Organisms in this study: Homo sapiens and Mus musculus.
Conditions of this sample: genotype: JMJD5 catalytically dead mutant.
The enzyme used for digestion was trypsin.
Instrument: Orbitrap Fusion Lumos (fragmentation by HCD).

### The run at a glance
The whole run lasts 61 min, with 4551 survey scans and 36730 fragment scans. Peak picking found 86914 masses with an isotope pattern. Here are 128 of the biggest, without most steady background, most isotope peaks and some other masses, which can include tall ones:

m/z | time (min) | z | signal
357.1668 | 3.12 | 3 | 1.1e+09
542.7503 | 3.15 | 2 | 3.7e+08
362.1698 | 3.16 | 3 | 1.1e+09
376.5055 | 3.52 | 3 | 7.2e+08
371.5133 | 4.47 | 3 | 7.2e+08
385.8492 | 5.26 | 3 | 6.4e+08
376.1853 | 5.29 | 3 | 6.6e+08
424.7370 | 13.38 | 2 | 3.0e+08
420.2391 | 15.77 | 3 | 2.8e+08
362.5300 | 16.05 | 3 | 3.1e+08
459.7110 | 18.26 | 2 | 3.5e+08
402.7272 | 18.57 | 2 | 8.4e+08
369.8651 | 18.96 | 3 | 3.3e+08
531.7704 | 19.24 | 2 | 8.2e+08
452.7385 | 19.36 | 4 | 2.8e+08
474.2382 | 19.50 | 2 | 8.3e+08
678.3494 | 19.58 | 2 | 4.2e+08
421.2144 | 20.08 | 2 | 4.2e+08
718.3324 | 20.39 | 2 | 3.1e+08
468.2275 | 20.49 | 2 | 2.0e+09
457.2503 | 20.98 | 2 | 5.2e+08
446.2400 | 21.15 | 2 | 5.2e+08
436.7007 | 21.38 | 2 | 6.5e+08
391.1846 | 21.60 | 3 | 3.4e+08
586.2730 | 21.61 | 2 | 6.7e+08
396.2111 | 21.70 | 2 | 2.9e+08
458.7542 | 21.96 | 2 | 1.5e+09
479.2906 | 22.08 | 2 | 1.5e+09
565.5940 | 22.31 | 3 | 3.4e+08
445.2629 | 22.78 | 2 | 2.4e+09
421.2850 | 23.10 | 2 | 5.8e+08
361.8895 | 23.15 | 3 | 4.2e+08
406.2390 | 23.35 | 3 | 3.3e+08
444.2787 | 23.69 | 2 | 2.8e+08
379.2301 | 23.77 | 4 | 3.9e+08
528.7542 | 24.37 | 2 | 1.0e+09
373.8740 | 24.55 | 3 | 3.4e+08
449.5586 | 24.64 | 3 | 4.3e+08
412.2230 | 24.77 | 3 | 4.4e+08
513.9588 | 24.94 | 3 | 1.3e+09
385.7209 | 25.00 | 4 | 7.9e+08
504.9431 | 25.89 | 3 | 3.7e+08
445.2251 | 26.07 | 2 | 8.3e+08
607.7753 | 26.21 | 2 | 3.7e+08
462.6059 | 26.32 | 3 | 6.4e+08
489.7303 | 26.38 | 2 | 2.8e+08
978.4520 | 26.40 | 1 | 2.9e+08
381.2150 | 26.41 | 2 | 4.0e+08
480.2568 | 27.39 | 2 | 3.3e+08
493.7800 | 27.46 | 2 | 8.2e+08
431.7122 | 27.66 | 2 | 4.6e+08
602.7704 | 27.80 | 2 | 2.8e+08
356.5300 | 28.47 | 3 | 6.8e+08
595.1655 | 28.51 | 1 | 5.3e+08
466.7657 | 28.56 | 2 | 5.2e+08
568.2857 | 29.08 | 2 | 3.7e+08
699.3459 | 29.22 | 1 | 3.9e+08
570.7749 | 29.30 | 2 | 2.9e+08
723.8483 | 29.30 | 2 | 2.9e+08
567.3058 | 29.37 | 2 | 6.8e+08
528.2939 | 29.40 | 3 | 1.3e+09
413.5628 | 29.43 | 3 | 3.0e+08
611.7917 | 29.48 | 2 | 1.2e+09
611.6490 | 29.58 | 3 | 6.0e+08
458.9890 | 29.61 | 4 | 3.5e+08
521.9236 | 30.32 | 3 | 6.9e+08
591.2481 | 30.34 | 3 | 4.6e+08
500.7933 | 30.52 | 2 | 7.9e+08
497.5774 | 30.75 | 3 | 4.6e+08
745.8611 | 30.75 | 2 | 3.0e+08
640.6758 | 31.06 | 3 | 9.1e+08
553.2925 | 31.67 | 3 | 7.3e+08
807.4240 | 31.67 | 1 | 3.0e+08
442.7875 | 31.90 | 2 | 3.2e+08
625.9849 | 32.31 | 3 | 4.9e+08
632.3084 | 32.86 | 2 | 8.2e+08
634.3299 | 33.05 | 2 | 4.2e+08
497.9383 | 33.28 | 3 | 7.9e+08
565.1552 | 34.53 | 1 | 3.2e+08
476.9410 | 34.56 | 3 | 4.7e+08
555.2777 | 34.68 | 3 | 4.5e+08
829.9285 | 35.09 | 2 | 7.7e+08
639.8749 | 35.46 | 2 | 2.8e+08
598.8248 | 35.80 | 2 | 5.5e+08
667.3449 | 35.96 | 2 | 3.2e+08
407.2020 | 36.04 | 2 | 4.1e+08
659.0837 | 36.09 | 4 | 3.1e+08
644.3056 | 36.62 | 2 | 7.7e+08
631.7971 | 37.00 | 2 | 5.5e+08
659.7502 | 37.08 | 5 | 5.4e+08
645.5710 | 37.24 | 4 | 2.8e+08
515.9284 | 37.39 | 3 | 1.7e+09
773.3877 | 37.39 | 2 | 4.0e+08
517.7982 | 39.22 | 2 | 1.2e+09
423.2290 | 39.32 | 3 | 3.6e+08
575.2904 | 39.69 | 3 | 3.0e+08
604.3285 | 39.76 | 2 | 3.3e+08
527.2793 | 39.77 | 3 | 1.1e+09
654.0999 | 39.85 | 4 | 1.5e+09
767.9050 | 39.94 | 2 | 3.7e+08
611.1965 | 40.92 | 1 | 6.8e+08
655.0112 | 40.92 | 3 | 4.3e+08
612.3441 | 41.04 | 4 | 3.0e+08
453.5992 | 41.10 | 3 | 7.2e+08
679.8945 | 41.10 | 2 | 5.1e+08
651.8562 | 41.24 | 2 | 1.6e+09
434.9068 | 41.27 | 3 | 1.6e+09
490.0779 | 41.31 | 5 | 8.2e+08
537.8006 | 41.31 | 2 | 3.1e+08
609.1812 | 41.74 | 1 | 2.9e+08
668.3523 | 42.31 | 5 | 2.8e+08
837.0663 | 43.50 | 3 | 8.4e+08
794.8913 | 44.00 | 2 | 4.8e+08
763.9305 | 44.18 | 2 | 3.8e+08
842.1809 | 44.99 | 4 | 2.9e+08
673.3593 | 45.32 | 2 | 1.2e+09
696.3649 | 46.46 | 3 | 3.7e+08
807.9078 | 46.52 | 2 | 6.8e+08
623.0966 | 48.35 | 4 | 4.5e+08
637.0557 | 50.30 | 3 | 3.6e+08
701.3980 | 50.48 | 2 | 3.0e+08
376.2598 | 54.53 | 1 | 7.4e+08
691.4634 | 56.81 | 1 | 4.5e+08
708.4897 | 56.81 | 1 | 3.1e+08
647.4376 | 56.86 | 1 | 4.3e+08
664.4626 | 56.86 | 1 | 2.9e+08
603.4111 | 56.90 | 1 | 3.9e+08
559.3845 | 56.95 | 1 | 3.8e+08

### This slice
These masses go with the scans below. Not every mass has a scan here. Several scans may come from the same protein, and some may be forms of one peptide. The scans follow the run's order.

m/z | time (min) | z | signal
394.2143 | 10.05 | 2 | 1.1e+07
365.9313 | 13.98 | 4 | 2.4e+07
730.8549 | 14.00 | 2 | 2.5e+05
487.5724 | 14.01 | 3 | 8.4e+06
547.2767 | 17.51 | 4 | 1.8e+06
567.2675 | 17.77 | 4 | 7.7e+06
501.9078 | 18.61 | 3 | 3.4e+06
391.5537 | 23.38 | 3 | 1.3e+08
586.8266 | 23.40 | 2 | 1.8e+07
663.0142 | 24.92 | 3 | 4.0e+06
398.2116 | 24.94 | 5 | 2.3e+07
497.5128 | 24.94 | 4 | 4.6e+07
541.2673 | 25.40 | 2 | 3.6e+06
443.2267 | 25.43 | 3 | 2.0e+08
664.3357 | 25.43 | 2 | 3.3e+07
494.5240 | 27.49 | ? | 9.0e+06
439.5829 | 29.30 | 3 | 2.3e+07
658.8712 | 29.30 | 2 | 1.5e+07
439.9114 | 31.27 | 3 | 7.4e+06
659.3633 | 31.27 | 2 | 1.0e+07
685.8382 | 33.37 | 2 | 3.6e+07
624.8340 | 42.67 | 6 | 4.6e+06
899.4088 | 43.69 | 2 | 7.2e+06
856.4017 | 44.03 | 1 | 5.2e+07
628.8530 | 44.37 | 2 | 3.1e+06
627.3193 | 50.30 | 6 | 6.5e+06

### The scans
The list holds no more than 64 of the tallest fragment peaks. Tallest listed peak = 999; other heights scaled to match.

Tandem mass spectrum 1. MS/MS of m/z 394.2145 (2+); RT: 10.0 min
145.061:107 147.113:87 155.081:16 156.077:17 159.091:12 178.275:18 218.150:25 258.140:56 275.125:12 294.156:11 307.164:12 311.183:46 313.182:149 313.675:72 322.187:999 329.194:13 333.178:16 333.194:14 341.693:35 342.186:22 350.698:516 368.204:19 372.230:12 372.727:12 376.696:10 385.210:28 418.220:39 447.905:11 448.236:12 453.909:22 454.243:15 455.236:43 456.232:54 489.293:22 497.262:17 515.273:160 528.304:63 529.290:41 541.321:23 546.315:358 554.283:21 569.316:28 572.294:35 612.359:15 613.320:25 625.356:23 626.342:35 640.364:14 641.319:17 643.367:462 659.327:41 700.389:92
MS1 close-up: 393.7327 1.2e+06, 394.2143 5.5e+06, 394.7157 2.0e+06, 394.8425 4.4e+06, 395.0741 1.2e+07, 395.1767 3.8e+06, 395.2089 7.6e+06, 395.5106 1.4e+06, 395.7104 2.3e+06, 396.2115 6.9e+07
Ions assigned:
y1	147.11
y2	333.19
y3	489.29
y4	546.32
y5	643.37
y5 2+	322.19
y6	700.39
y6 2+	350.70
b2	145.06
b5	455.24
b6	641.32
y4-H2O	528.30
y4-NH3	529.29
y5-NH3	626.34
y5-NH3 2+	313.68
y6-NH3 2+	342.19
a6	613.32
prec-H2O 2+	385.21
internal GP	155.08
internal PGR	311.18
internal GPGR	368.20
internal PGRW	497.26
imm(W)	159.09
Possible peptides:
1. SGPGRWK, 99%

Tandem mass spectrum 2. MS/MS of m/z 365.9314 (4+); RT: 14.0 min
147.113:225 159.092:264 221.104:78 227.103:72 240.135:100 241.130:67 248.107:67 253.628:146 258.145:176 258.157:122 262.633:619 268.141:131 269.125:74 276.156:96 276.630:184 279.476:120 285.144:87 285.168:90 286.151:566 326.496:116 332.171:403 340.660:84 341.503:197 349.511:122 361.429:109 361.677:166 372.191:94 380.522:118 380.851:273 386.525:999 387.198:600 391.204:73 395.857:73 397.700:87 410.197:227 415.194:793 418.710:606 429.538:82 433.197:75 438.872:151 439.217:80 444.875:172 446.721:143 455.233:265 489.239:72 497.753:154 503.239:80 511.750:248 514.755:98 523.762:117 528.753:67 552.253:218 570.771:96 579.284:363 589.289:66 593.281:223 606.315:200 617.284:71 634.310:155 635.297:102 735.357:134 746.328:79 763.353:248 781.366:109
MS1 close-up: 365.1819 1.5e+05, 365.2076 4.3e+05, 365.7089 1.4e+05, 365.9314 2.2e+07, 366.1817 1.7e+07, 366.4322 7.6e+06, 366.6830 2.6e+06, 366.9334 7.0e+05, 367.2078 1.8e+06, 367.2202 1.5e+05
Ions assigned:
y1	147.11
y2	276.16
y3	439.22
y5 2+	391.20
y6 2+	455.23
y7 2+	523.76
y7 3+	349.51
b2	286.15
b3	415.19
b4	552.25
b4 2+	276.63
b5 2+	340.66
b6 2+	418.71
b6 3+	279.48
b7 2+	511.75
b7 3+	341.50
b8 2+	593.28
b8 3+	395.86
b9 3+	438.87
y2-H2O	258.15
y6-NH3 2+	446.72
y7-H2O 2+	514.76
y8-H2O 2+	579.28
b2-H2O	268.14
b2-NH3	269.13
b6-NH3 2+	410.20
b7-NH3 2+	503.24
a2	258.16
a3	387.20
prec-H2O 4+	361.43
prec-NH3 4+	361.68
internal QR	285.17
internal QRWY	634.31
internal RWYE	635.30
imm(W)	159.09
Possible peptides:
1. REEHQRWYEK, 99%

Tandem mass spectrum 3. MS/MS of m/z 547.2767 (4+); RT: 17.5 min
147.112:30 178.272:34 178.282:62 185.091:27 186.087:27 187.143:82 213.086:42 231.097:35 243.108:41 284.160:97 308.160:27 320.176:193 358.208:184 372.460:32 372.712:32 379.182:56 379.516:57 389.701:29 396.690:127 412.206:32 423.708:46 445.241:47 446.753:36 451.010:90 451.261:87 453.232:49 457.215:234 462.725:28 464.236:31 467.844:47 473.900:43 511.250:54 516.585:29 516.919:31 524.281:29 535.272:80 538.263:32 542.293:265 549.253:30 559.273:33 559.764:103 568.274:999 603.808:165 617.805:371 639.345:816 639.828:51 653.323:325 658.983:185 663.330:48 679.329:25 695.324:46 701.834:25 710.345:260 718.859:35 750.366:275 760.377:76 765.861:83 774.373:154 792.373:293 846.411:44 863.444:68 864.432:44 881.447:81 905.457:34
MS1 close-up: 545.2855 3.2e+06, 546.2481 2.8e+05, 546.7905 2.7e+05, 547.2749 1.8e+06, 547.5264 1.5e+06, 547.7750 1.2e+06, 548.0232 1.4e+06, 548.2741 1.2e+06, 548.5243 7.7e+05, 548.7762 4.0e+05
Ions assigned:
y1	147.11
y4	358.21
y5	445.24
y6	542.29
y7	639.35
y7 2+	320.18
y9	881.45
y15 2+	718.86
b4	457.22
b8 2+	462.73
b9 2+	511.25
b10 2+	568.27
b10 3+	379.18
b11 2+	617.81
b11 3+	412.21
b12 2+	653.32
b13 2+	710.35
b13 3+	473.90
b14 2+	774.37
b14 3+	516.59
y6-H2O	524.28
y9-H2O	863.44
b13-NH3 2+	701.83
b14-NH3 2+	765.86
internal SP	185.09
internal AN	186.09
internal NQ	243.11
b10 3+ 13C	379.52
b14 3+ 13C	516.92
Possible peptides:
1. NRADHRSSPNVANQPPSPGGK, 99%

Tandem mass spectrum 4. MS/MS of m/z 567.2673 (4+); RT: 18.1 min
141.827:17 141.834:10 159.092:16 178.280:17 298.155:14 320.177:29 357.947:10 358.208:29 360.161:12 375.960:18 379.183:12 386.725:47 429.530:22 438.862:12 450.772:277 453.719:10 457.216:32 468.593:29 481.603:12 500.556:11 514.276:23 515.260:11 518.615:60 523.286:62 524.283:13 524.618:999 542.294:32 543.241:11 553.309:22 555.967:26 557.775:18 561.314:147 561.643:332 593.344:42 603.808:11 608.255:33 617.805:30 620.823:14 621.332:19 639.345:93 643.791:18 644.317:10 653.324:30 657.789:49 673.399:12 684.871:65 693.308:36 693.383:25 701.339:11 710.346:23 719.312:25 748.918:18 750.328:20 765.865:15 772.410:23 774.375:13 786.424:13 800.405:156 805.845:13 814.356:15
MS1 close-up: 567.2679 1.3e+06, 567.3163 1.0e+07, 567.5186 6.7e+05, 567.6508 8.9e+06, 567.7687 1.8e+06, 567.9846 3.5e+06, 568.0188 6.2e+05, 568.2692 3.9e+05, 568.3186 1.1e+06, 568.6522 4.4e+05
Compared with scan 3, this peptide measures about 79.96 Da heavier. Shared peaks include scan 3's b4, y4, y6, y7 and y7 2+. Moved by the same mass, divided by the ion's charge: scan 3's b10 2+ to 608.26, b11 2+ to 657.79, b11 3+ to 438.86, b12 2+ to 693.31, b13 2+ to 750.33.
Ions assigned:
y4	358.21
y6	542.29
y7	639.35
y7 2+	320.18
b4	457.22
b10 2+	608.26
b11 2+	657.79
b11 3+	438.86
b12 2+	693.31
b13 2+	750.33
b13 3+	500.56
b14 2+	814.36
b14 3+	543.24
y6-H2O	524.28
y7-H2O	621.33
b8-H3PO4 2+	453.72
b12-H3PO4 2+	644.32
b13-H3PO4 2+	701.34
b14-NH3 2+	805.85
Possible peptides:
1. NRADHRSS[Phospho]PNVANQPPSPGGK, 70%
2. NRADHRS[Phospho]SPNVANQPPSPGGK, 15%

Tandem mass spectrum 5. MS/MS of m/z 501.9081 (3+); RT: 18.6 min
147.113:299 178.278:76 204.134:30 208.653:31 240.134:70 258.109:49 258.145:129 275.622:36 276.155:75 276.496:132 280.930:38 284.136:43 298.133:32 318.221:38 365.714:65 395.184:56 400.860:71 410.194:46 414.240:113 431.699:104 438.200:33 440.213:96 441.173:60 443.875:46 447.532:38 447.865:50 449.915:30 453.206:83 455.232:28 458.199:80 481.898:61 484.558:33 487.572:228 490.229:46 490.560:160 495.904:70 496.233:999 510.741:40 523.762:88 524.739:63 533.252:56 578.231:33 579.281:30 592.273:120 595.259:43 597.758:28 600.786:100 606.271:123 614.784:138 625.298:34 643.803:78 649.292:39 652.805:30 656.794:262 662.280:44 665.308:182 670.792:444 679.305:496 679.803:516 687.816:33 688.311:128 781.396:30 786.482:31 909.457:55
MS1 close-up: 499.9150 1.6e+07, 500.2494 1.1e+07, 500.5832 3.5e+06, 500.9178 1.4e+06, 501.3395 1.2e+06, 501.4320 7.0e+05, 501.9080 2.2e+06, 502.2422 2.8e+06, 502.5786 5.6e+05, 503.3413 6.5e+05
Compared with scan 2, the neutral mass is about 43.01 Da heavier. The peaks in common include scan 2's y1, y2, y6 2+ and y7 2+. Moved by the same mass, divided by the ion's charge: scan 2's b3 to 458.20, b4 to 595.26, b4 2+ to 298.13, b6 2+ to 440.21, b7 2+ to 533.25.
Ions assigned:
y1	147.11
y2	276.16
y4	625.30
y5	781.40
y6	909.46
y6 2+	455.23
y7 2+	523.76
y9 2+	652.81
b3	458.20
b4	595.26
b4 2+	298.13
b6 2+	440.21
b7 2+	533.25
b8 2+	614.78
b9 2+	679.31
y2-H2O	258.15
y8-H2O 2+	579.28
y9-H2O 2+	643.80
b3-NH3	441.17
b4-NH3	578.23
b6-NH3 2+	431.70
b7-NH3 2+	524.74
b8-NH3 2+	606.27
b9-NH3 2+	670.79
prec-H2O 3+	495.90
prec-NH3 3+	496.23
b9 2+ 13C	679.80
Possible peptides:
1. [Carbamyl]-REEHQRWYEK, 80%

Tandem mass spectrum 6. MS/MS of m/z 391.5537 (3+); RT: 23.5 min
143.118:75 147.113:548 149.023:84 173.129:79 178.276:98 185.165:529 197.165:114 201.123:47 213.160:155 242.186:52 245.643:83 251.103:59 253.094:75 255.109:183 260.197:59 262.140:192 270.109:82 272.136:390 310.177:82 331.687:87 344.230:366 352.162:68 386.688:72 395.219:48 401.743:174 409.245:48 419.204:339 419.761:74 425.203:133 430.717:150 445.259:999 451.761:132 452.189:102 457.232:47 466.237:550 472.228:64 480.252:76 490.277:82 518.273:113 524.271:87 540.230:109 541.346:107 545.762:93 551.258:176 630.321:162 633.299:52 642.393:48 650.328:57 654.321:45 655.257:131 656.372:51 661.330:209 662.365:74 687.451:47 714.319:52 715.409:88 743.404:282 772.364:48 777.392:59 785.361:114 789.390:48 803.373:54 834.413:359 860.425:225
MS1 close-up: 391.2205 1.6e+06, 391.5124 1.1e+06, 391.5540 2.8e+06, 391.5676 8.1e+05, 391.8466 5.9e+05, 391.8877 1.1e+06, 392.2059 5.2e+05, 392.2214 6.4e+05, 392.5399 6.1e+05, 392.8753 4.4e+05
Ions assigned:
y1	147.11
y5	662.37
y5 2+	331.69
y6	777.39
y7	834.41
y8 2+	466.24
b2	242.19
y8-H2O 2+	457.23
Possible peptides:
1. KLPGDDRLMK, 98%

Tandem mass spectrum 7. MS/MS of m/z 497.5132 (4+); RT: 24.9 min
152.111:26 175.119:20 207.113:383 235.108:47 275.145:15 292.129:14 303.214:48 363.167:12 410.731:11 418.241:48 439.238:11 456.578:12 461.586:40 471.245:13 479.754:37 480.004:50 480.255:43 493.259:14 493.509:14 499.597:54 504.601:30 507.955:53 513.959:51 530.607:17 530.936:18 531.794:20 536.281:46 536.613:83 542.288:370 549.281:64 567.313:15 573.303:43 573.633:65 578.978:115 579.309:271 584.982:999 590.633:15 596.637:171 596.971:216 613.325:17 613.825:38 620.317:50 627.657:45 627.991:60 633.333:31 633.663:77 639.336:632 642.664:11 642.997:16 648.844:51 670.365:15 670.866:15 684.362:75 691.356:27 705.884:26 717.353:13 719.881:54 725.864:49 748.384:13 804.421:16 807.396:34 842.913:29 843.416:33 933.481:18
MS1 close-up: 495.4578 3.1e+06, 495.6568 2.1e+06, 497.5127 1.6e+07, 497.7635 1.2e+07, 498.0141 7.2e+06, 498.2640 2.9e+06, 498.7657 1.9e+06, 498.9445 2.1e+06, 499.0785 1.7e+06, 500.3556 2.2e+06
Ions assigned:
y2	303.21
y2 2+	152.11
y3	418.24
y4	549.28
y4 2+	275.15
y5	620.32
y6	691.36
y8	933.48
y10 2+	613.83
y11 3+	461.59
y12 3+	504.60
y14 3+	584.98
y15 3+	639.34
y15 4+	479.75
b2	235.11
b3	363.17
b10 2+	648.84
b11 2+	684.36
b11 3+	456.58
b12 2+	719.88
b12 3+	480.26
b14 2+	842.91
y13-NH3 2+	804.42
a2	207.11
prec-NH3 4+	493.26
internal YQ	292.13
internal ERHR	579.31
y15 4+ 13C	480.00
prec-NH3 4+ 13C	493.51
b14 2+ 13C	843.42
Possible peptides:
1. AYQLERHRIEAAMDRK, 99%

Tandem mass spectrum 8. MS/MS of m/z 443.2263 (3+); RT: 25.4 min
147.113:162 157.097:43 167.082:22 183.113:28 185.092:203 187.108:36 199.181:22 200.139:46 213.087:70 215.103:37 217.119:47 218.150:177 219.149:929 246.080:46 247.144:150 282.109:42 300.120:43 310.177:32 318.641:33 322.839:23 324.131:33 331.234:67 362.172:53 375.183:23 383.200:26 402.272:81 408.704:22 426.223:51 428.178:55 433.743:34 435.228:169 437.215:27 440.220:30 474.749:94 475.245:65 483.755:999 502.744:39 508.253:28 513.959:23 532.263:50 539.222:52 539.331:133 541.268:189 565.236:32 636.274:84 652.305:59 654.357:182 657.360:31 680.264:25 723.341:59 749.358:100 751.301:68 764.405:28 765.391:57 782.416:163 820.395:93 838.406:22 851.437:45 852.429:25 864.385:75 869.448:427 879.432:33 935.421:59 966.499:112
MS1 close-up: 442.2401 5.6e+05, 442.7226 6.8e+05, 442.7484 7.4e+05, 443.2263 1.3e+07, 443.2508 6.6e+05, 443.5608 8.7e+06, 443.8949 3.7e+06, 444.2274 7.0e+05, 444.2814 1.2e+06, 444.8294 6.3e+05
Ions assigned:
y1	147.11
y2	218.15
y3	331.23
y4	402.27
y5	539.33
y6	654.36
y7	782.42
y8	869.45
y8 2+	435.23
y9	966.50
y9 2+	483.76
y9 3+	322.84
y10 2+	541.27
b2	247.14
b3	362.17
y2-H2O	200.14
y7-H2O	764.41
y7-NH3	765.39
y7-NH3 2+	383.20
y8-H2O	851.44
y8-NH3	852.43
y8-H2O 2+	426.22
y9-H2O 2+	474.75
y9-NH3 2+	475.25
y10-H2O 2+	532.26
a2	219.15
internal PS-CO	157.10
internal PS-H2O	167.08
internal PS	185.09
internal VD-CO	187.11
internal DP	213.09
internal VD	215.10
internal DPS-H2O	282.11
internal DPS	300.12
internal DHA	324.13
internal DPSQ	428.18
internal DHAL	437.22
internal PSQDH	565.24
internal PSQDHA	636.27
Possible peptides:
1. FVDPSQDHALAK, 99%

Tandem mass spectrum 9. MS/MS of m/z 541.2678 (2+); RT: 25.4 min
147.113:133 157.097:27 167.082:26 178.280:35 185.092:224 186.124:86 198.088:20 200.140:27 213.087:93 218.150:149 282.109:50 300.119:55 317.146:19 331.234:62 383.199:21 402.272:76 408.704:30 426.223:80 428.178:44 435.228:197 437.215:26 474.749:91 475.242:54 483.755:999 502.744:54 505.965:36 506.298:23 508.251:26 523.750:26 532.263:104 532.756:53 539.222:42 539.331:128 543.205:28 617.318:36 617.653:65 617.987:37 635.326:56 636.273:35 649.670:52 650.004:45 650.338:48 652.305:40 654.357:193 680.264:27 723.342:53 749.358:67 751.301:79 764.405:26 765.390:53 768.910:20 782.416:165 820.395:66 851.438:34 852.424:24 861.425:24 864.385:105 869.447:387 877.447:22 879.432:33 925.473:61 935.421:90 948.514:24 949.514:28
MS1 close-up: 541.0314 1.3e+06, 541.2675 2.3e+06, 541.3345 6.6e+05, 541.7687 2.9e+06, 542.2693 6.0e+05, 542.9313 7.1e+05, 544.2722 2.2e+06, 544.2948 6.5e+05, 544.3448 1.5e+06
Compared with scan 8, the neutral mass is about 246.14 Da lighter. The two peak together, so the shorter may have broken off the longer in the ion source. The peaks in common include that scan's y3, y4, y5, y6, y7, y8, y8 2+ and y9 2+.
Ions assigned:
y1	147.11
y2	218.15
y3	331.23
y4	402.27
y5	539.33
y6	654.36
y7	782.42
y8	869.45
y8 2+	435.23
y9 2+	483.76
b2	213.09
b3	300.12
b4	428.18
b5	543.21
b6	680.26
b7	751.30
b8	864.39
b9	935.42
y2-H2O	200.14
y7-H2O	764.41
y7-NH3	765.39
y7-NH3 2+	383.20
y8-H2O	851.44
y8-NH3	852.42
y8-H2O 2+	426.22
y9-H2O 2+	474.75
y9-NH3 2+	475.24
b3-H2O	282.11
a2	185.09
prec-H2O 2+	532.26
prec-NH3 2+	532.76
internal DHAL	437.22
internal PSQDHA	636.27
Possible peptides:
1. DPSQDHALAK, 99%

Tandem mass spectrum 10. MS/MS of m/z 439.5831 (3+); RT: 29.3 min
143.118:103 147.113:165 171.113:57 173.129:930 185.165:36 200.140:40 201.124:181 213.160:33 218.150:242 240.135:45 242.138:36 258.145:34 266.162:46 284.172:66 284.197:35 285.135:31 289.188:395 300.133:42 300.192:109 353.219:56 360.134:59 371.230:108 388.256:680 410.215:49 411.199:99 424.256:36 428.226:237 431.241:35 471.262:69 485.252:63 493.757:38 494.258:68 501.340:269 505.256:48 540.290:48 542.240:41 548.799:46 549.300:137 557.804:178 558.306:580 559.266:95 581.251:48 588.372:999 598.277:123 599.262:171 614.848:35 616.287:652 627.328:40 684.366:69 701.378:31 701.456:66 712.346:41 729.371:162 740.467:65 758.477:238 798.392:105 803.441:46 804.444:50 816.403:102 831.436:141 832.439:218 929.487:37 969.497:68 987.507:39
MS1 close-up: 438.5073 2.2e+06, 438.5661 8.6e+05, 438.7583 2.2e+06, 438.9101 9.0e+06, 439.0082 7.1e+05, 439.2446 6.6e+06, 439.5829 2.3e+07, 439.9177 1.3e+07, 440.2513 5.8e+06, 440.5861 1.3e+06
Ions assigned:
y1	147.11
y2	218.15
y3	289.19
y4	388.26
y5	501.34
y6	588.37
y7	701.46
y8	758.48
b4	428.23
b5	559.27
b6	616.29
b7	729.37
b8	816.40
b9	929.49
y2-H2O	200.14
y2-NH3	201.12
y4-NH3	371.23
y8-H2O	740.47
b2-NH3	240.14
b4-H2O	410.22
b4-NH3	411.20
b5-NH3	542.24
b6-H2O	598.28
b6-NH3	599.26
b6-NH3 2+	300.13
b7-NH3	712.35
b8-H2O	798.39
a7	701.38
internal GL-CO	143.12
internal GL	171.11
internal IV-CO	185.17
internal IV	213.16
internal GLS	258.15
internal IVA	284.20
internal SIV	300.19
internal NGMG	360.13
Possible peptides:
1. KQNGMGLSIVAAK, 99%

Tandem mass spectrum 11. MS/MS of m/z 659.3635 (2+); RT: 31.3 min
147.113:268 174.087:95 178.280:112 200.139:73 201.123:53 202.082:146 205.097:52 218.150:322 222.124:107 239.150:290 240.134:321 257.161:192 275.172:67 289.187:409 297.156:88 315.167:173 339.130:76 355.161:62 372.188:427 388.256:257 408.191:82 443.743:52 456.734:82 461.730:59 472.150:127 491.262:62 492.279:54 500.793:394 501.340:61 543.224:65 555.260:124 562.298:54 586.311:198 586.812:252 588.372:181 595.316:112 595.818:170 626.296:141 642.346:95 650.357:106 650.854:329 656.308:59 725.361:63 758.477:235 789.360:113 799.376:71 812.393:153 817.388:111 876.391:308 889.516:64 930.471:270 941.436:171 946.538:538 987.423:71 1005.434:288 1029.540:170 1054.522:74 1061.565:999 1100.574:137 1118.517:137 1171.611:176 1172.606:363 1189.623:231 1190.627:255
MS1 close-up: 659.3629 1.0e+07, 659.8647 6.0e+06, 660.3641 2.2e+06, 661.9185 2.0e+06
Compared with scan 10, this peptide measures about 0.98 Da heavier. Recurring here: scan 10's y1, y2, y3, y4, y5, y6 and y8. Moved by the same mass: that scan's b8 to 817.39, b9 to 930.47.
Ions assigned:
y1	147.11
y2	218.15
y3	289.19
y4	388.26
y5	501.34
y6	588.37
y8	758.48
y9	889.52
y10	946.54
y11	1061.57
y12	1189.62
y12 2+	595.32
b2	257.16
b3	372.19
b8	817.39
b9	930.47
b10	1029.54
b11	1100.57
b12	1171.61
b12 2+	586.31
y2-H2O	200.14
y2-NH3	201.12
y12-NH3	1172.61
b2-H2O	239.15
b2-NH3	240.13
b3-NH3	355.16
b5-NH3	543.22
b8-H2O	799.38
b9-H2O 2+	456.73
prec-H2O 2+	650.36
prec-NH3 2+	650.85
b12 2+ 13C	586.81
y12 13C	1190.63
Possible peptides:
1. KQN[Deamidated]GMGLSIVAAK, 99%

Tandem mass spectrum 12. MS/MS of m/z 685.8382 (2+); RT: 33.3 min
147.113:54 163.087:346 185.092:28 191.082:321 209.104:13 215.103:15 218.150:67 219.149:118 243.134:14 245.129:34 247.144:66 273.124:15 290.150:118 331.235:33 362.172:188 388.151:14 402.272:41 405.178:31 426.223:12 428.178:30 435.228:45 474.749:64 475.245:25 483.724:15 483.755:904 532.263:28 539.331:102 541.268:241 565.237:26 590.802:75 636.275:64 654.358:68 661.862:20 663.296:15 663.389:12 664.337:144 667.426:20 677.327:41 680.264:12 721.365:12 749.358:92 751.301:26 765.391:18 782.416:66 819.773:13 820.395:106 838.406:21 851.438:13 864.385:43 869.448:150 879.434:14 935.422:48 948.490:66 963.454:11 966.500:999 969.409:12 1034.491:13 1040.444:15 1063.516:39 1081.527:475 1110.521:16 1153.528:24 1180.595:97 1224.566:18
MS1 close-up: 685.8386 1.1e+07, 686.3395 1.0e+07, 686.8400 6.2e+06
Relative to scan 8, the neutral mass is about 43.00 Da heavier. The peaks in common include that scan's y5, y6, y7, y8, y8 2+, y9, y9 2+ and y10 2+. Moved by the same mass: that scan's b2 to 290.15, b3 to 405.18.
Ions assigned:
y1	147.11
y2	218.15
y3	331.24
y4	402.27
y5	539.33
y6	654.36
y7	782.42
y8	869.45
y8 2+	435.23
y9	966.50
y9 2+	483.76
y10	1081.53
y10 2+	541.27
y11	1180.60
y11 2+	590.80
b1	191.08
b2	290.15
b3	405.18
b8	969.41
b9	1040.44
b10	1153.53
b11	1224.57
y7-NH3	765.39
y8-H2O	851.44
y8-H2O 2+	426.22
y9-H2O	948.49
y9-H2O 2+	474.75
y9-NH3 2+	475.25
y10-H2O	1063.52
y10-H2O 2+	532.26
a1	163.09
prec-NH3 2+	677.33
internal PS	185.09
internal HA	209.10
internal VD	215.10
internal DPSQ	428.18
internal PSQDH	565.24
internal PSQDHA	636.28
Possible peptides:
1. [Carbamyl]-FVDPSQDHALAK, 70%

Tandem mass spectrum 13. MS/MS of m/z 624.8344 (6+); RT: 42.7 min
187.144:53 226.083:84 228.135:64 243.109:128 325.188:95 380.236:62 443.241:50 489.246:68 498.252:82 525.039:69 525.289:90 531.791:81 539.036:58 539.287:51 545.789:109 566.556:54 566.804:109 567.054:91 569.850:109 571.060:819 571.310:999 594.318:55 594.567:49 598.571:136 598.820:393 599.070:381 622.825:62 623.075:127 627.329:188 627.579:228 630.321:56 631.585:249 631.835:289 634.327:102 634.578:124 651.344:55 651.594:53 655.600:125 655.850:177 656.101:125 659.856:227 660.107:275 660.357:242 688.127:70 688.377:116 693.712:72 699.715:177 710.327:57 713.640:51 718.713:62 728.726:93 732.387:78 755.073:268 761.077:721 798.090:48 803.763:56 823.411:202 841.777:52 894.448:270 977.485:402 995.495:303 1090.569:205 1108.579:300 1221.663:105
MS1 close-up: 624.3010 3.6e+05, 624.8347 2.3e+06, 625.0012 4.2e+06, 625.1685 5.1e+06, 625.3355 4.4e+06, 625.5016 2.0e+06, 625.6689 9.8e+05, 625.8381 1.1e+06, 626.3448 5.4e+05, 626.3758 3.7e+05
Ions assigned:
y10 2+	569.85
y10 3+	380.24
y18 3+	699.72
y19 3+	728.73
y20 3+	761.08
y21 3+	803.76
y22 3+	841.78
b7	710.33
b8	823.41
b9	894.45
b10	995.50
b10 2+	498.25
b11	1108.58
b12	1221.66
b14 2+	732.39
b10-H2O	977.49
b10-H2O 2+	489.25
b11-H2O	1090.57
b11-H2O 2+	545.79
Possible peptides:
1. [Gln->pyro-Glu]-QGAIYHGLATLLNQPSPMMQRISDRRGSGKPRPK, 90%

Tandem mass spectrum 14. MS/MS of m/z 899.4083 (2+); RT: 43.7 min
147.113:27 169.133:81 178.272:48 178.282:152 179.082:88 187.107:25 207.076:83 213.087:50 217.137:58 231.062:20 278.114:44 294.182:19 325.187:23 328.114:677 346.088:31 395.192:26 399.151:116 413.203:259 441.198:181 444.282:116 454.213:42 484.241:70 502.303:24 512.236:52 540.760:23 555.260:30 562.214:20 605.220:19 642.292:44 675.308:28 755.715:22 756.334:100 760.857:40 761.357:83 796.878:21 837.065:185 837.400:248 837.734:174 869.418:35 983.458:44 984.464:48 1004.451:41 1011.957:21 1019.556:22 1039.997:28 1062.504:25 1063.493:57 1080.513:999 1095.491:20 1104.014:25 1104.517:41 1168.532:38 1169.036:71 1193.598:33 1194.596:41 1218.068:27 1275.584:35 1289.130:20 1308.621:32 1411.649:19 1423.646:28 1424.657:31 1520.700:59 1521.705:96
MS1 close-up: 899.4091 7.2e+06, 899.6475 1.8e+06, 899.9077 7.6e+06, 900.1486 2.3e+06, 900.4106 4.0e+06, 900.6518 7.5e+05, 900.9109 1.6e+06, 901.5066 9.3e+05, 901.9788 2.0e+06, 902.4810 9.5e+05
Ions assigned:
y1	147.11
y2	294.18
y3	454.21
y4	555.26
y5	642.29
y6	756.33
y7	869.42
y8	983.46
y9	1080.51
y9 2+	540.76
y10	1193.60
y11	1308.62
y12	1423.65
y13	1520.70
y13 2+	760.86
b1	207.08
b2	278.11
b5	605.22
y9-H2O	1062.50
y9-NH3	1063.49
a1	179.08
internal IPN	325.19
internal PDD	328.11
internal APDD	399.15
internal PDDI	441.20
y8 13C	984.46
y10 13C	1194.60
y12 13C	1424.66
y13 13C	1521.71
Possible peptides:
1. [Carbamyl]-YAPDDIPNINSTC[Carbamidomethyl]FK, 90%

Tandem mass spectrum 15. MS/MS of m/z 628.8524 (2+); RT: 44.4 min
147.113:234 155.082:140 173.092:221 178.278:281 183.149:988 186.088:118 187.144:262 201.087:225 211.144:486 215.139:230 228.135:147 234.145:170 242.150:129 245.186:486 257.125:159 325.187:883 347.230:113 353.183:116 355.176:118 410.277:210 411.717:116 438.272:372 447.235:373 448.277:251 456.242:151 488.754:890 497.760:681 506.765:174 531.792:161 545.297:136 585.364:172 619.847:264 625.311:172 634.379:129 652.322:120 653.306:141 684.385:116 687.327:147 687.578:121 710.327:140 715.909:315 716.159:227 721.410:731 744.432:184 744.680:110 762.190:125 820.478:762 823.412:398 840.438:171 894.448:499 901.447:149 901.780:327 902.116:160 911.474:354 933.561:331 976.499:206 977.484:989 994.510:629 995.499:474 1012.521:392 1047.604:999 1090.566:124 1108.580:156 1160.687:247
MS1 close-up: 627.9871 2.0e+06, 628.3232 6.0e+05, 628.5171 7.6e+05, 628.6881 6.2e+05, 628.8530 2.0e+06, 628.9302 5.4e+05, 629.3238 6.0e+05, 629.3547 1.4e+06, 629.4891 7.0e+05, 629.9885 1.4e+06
Ions assigned:
y2	245.19
b2	186.09
b3	257.13
b8	840.44
b9	911.47
b9 2+	456.24
b10	1012.52
b10 2+	506.77
b4-NH3	353.18
b6-H2O	652.32
b6-NH3	653.31
b7-NH3	710.33
b7-H2O 2+	355.18
b8-NH3	823.41
b8-H2O 2+	411.72
b9-NH3	894.45
b9-H2O 2+	447.24
b10-H2O	994.51
b10-NH3	995.50
b10-H2O 2+	497.76
b11-NH3	1108.58
prec-H2O 2+	619.85
internal GAI	242.15
Possible peptides:
1. QGAIYHGLATLL, 80%

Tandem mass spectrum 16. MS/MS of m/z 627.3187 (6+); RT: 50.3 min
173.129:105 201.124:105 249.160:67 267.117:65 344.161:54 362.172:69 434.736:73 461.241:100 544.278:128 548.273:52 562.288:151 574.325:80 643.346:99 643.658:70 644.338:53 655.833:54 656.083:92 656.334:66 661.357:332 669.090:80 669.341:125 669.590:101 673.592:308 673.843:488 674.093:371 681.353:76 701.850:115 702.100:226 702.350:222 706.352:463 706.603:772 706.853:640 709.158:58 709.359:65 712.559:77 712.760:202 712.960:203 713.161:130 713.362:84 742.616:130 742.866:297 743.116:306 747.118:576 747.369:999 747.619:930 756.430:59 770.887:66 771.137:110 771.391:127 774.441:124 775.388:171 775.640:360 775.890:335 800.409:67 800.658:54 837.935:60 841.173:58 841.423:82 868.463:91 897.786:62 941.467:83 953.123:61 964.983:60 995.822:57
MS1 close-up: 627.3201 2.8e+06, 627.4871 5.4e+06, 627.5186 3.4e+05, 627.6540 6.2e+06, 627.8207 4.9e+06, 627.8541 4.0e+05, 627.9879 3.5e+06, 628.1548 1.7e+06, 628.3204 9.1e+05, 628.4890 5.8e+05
Ions assigned:
y7	868.46
y7 2+	434.74
y13 2+	800.41
y16 2+	964.98
y16 3+	643.66
y17 3+	681.35
y23 3+	941.47
y24 3+	995.82
b2	201.12
b5	562.29
b6	661.36
b7	774.44
b5-H2O	544.28
b6-H2O	643.35
b7-H2O	756.43
a2	173.13
Possible peptides:
1. LSPTYVLYMAC[Carbamidomethyl]RYVLSNQYRPDISPTERTHK, 90%

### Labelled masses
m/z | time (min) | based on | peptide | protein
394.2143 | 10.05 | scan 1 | SGPGRWK | AFDN
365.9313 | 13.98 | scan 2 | REEHQRWYEK | AFDN
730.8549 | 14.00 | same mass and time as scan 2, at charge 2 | REEHQRWYEK | AFDN
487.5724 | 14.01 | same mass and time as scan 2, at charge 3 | REEHQRWYEK | AFDN
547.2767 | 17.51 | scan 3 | NRADHRSSPNVANQPPSPGGK | AFDN
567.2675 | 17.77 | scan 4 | NRADHRSS[Phospho]PNVANQPPSPGGK (site uncertain) | AFDN
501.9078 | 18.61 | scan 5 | [Carbamyl]-REEHQRWYEK (uncertain) | AFDN, if the peptide is right
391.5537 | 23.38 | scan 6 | KLPGDDRLMK | AFDN
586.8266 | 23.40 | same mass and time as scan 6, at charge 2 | KLPGDDRLMK | AFDN
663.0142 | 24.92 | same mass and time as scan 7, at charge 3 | AYQLERHRIEAAMDRK | AFDN
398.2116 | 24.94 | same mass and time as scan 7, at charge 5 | AYQLERHRIEAAMDRK | AFDN
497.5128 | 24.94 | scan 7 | AYQLERHRIEAAMDRK | AFDN
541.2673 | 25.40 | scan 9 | DPSQDHALAK | AFDN
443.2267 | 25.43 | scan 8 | FVDPSQDHALAK | AFDN
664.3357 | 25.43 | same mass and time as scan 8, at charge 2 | FVDPSQDHALAK | AFDN
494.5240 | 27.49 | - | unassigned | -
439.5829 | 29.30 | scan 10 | KQNGMGLSIVAAK | AFDN
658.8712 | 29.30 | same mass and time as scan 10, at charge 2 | KQNGMGLSIVAAK | AFDN
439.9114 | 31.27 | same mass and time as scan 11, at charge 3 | KQN[Deamidated]GMGLSIVAAK | AFDN
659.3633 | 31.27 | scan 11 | KQN[Deamidated]GMGLSIVAAK | AFDN
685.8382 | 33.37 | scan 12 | [Carbamyl]-FVDPSQDHALAK (uncertain) | AFDN, if the peptide is right
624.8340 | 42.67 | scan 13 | [Gln->pyro-Glu]-QGAIYHGLATLLNQPSPMMQRISDRRGSGKPRPK | AFDN
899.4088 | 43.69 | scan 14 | [Carbamyl]-YAPDDIPNINSTC[Carbamidomethyl]FK | AFDN
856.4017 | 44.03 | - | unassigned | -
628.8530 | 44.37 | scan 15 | QGAIYHGLATLL (uncertain) | AFDN, if the peptide is right
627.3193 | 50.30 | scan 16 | LSPTYVLYMAC[Carbamidomethyl]RYVLSNQYRPDISPTERTHK | AFDN

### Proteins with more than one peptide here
- Scans 1, 2, 3, 4, 6, 7, 8, 9, 10, 11, 13, 14 and 16: 11 peptides of Afadin (AFDN, P55196). These scans cover residues 499-510, 632-662, 858-872, 1014-1026, 1092-1125, 1156-1186, 1284-1299, 1338-1344 and 1412-1421 of its 1824 residues. Scans 5, 12 and 15 may belong here too.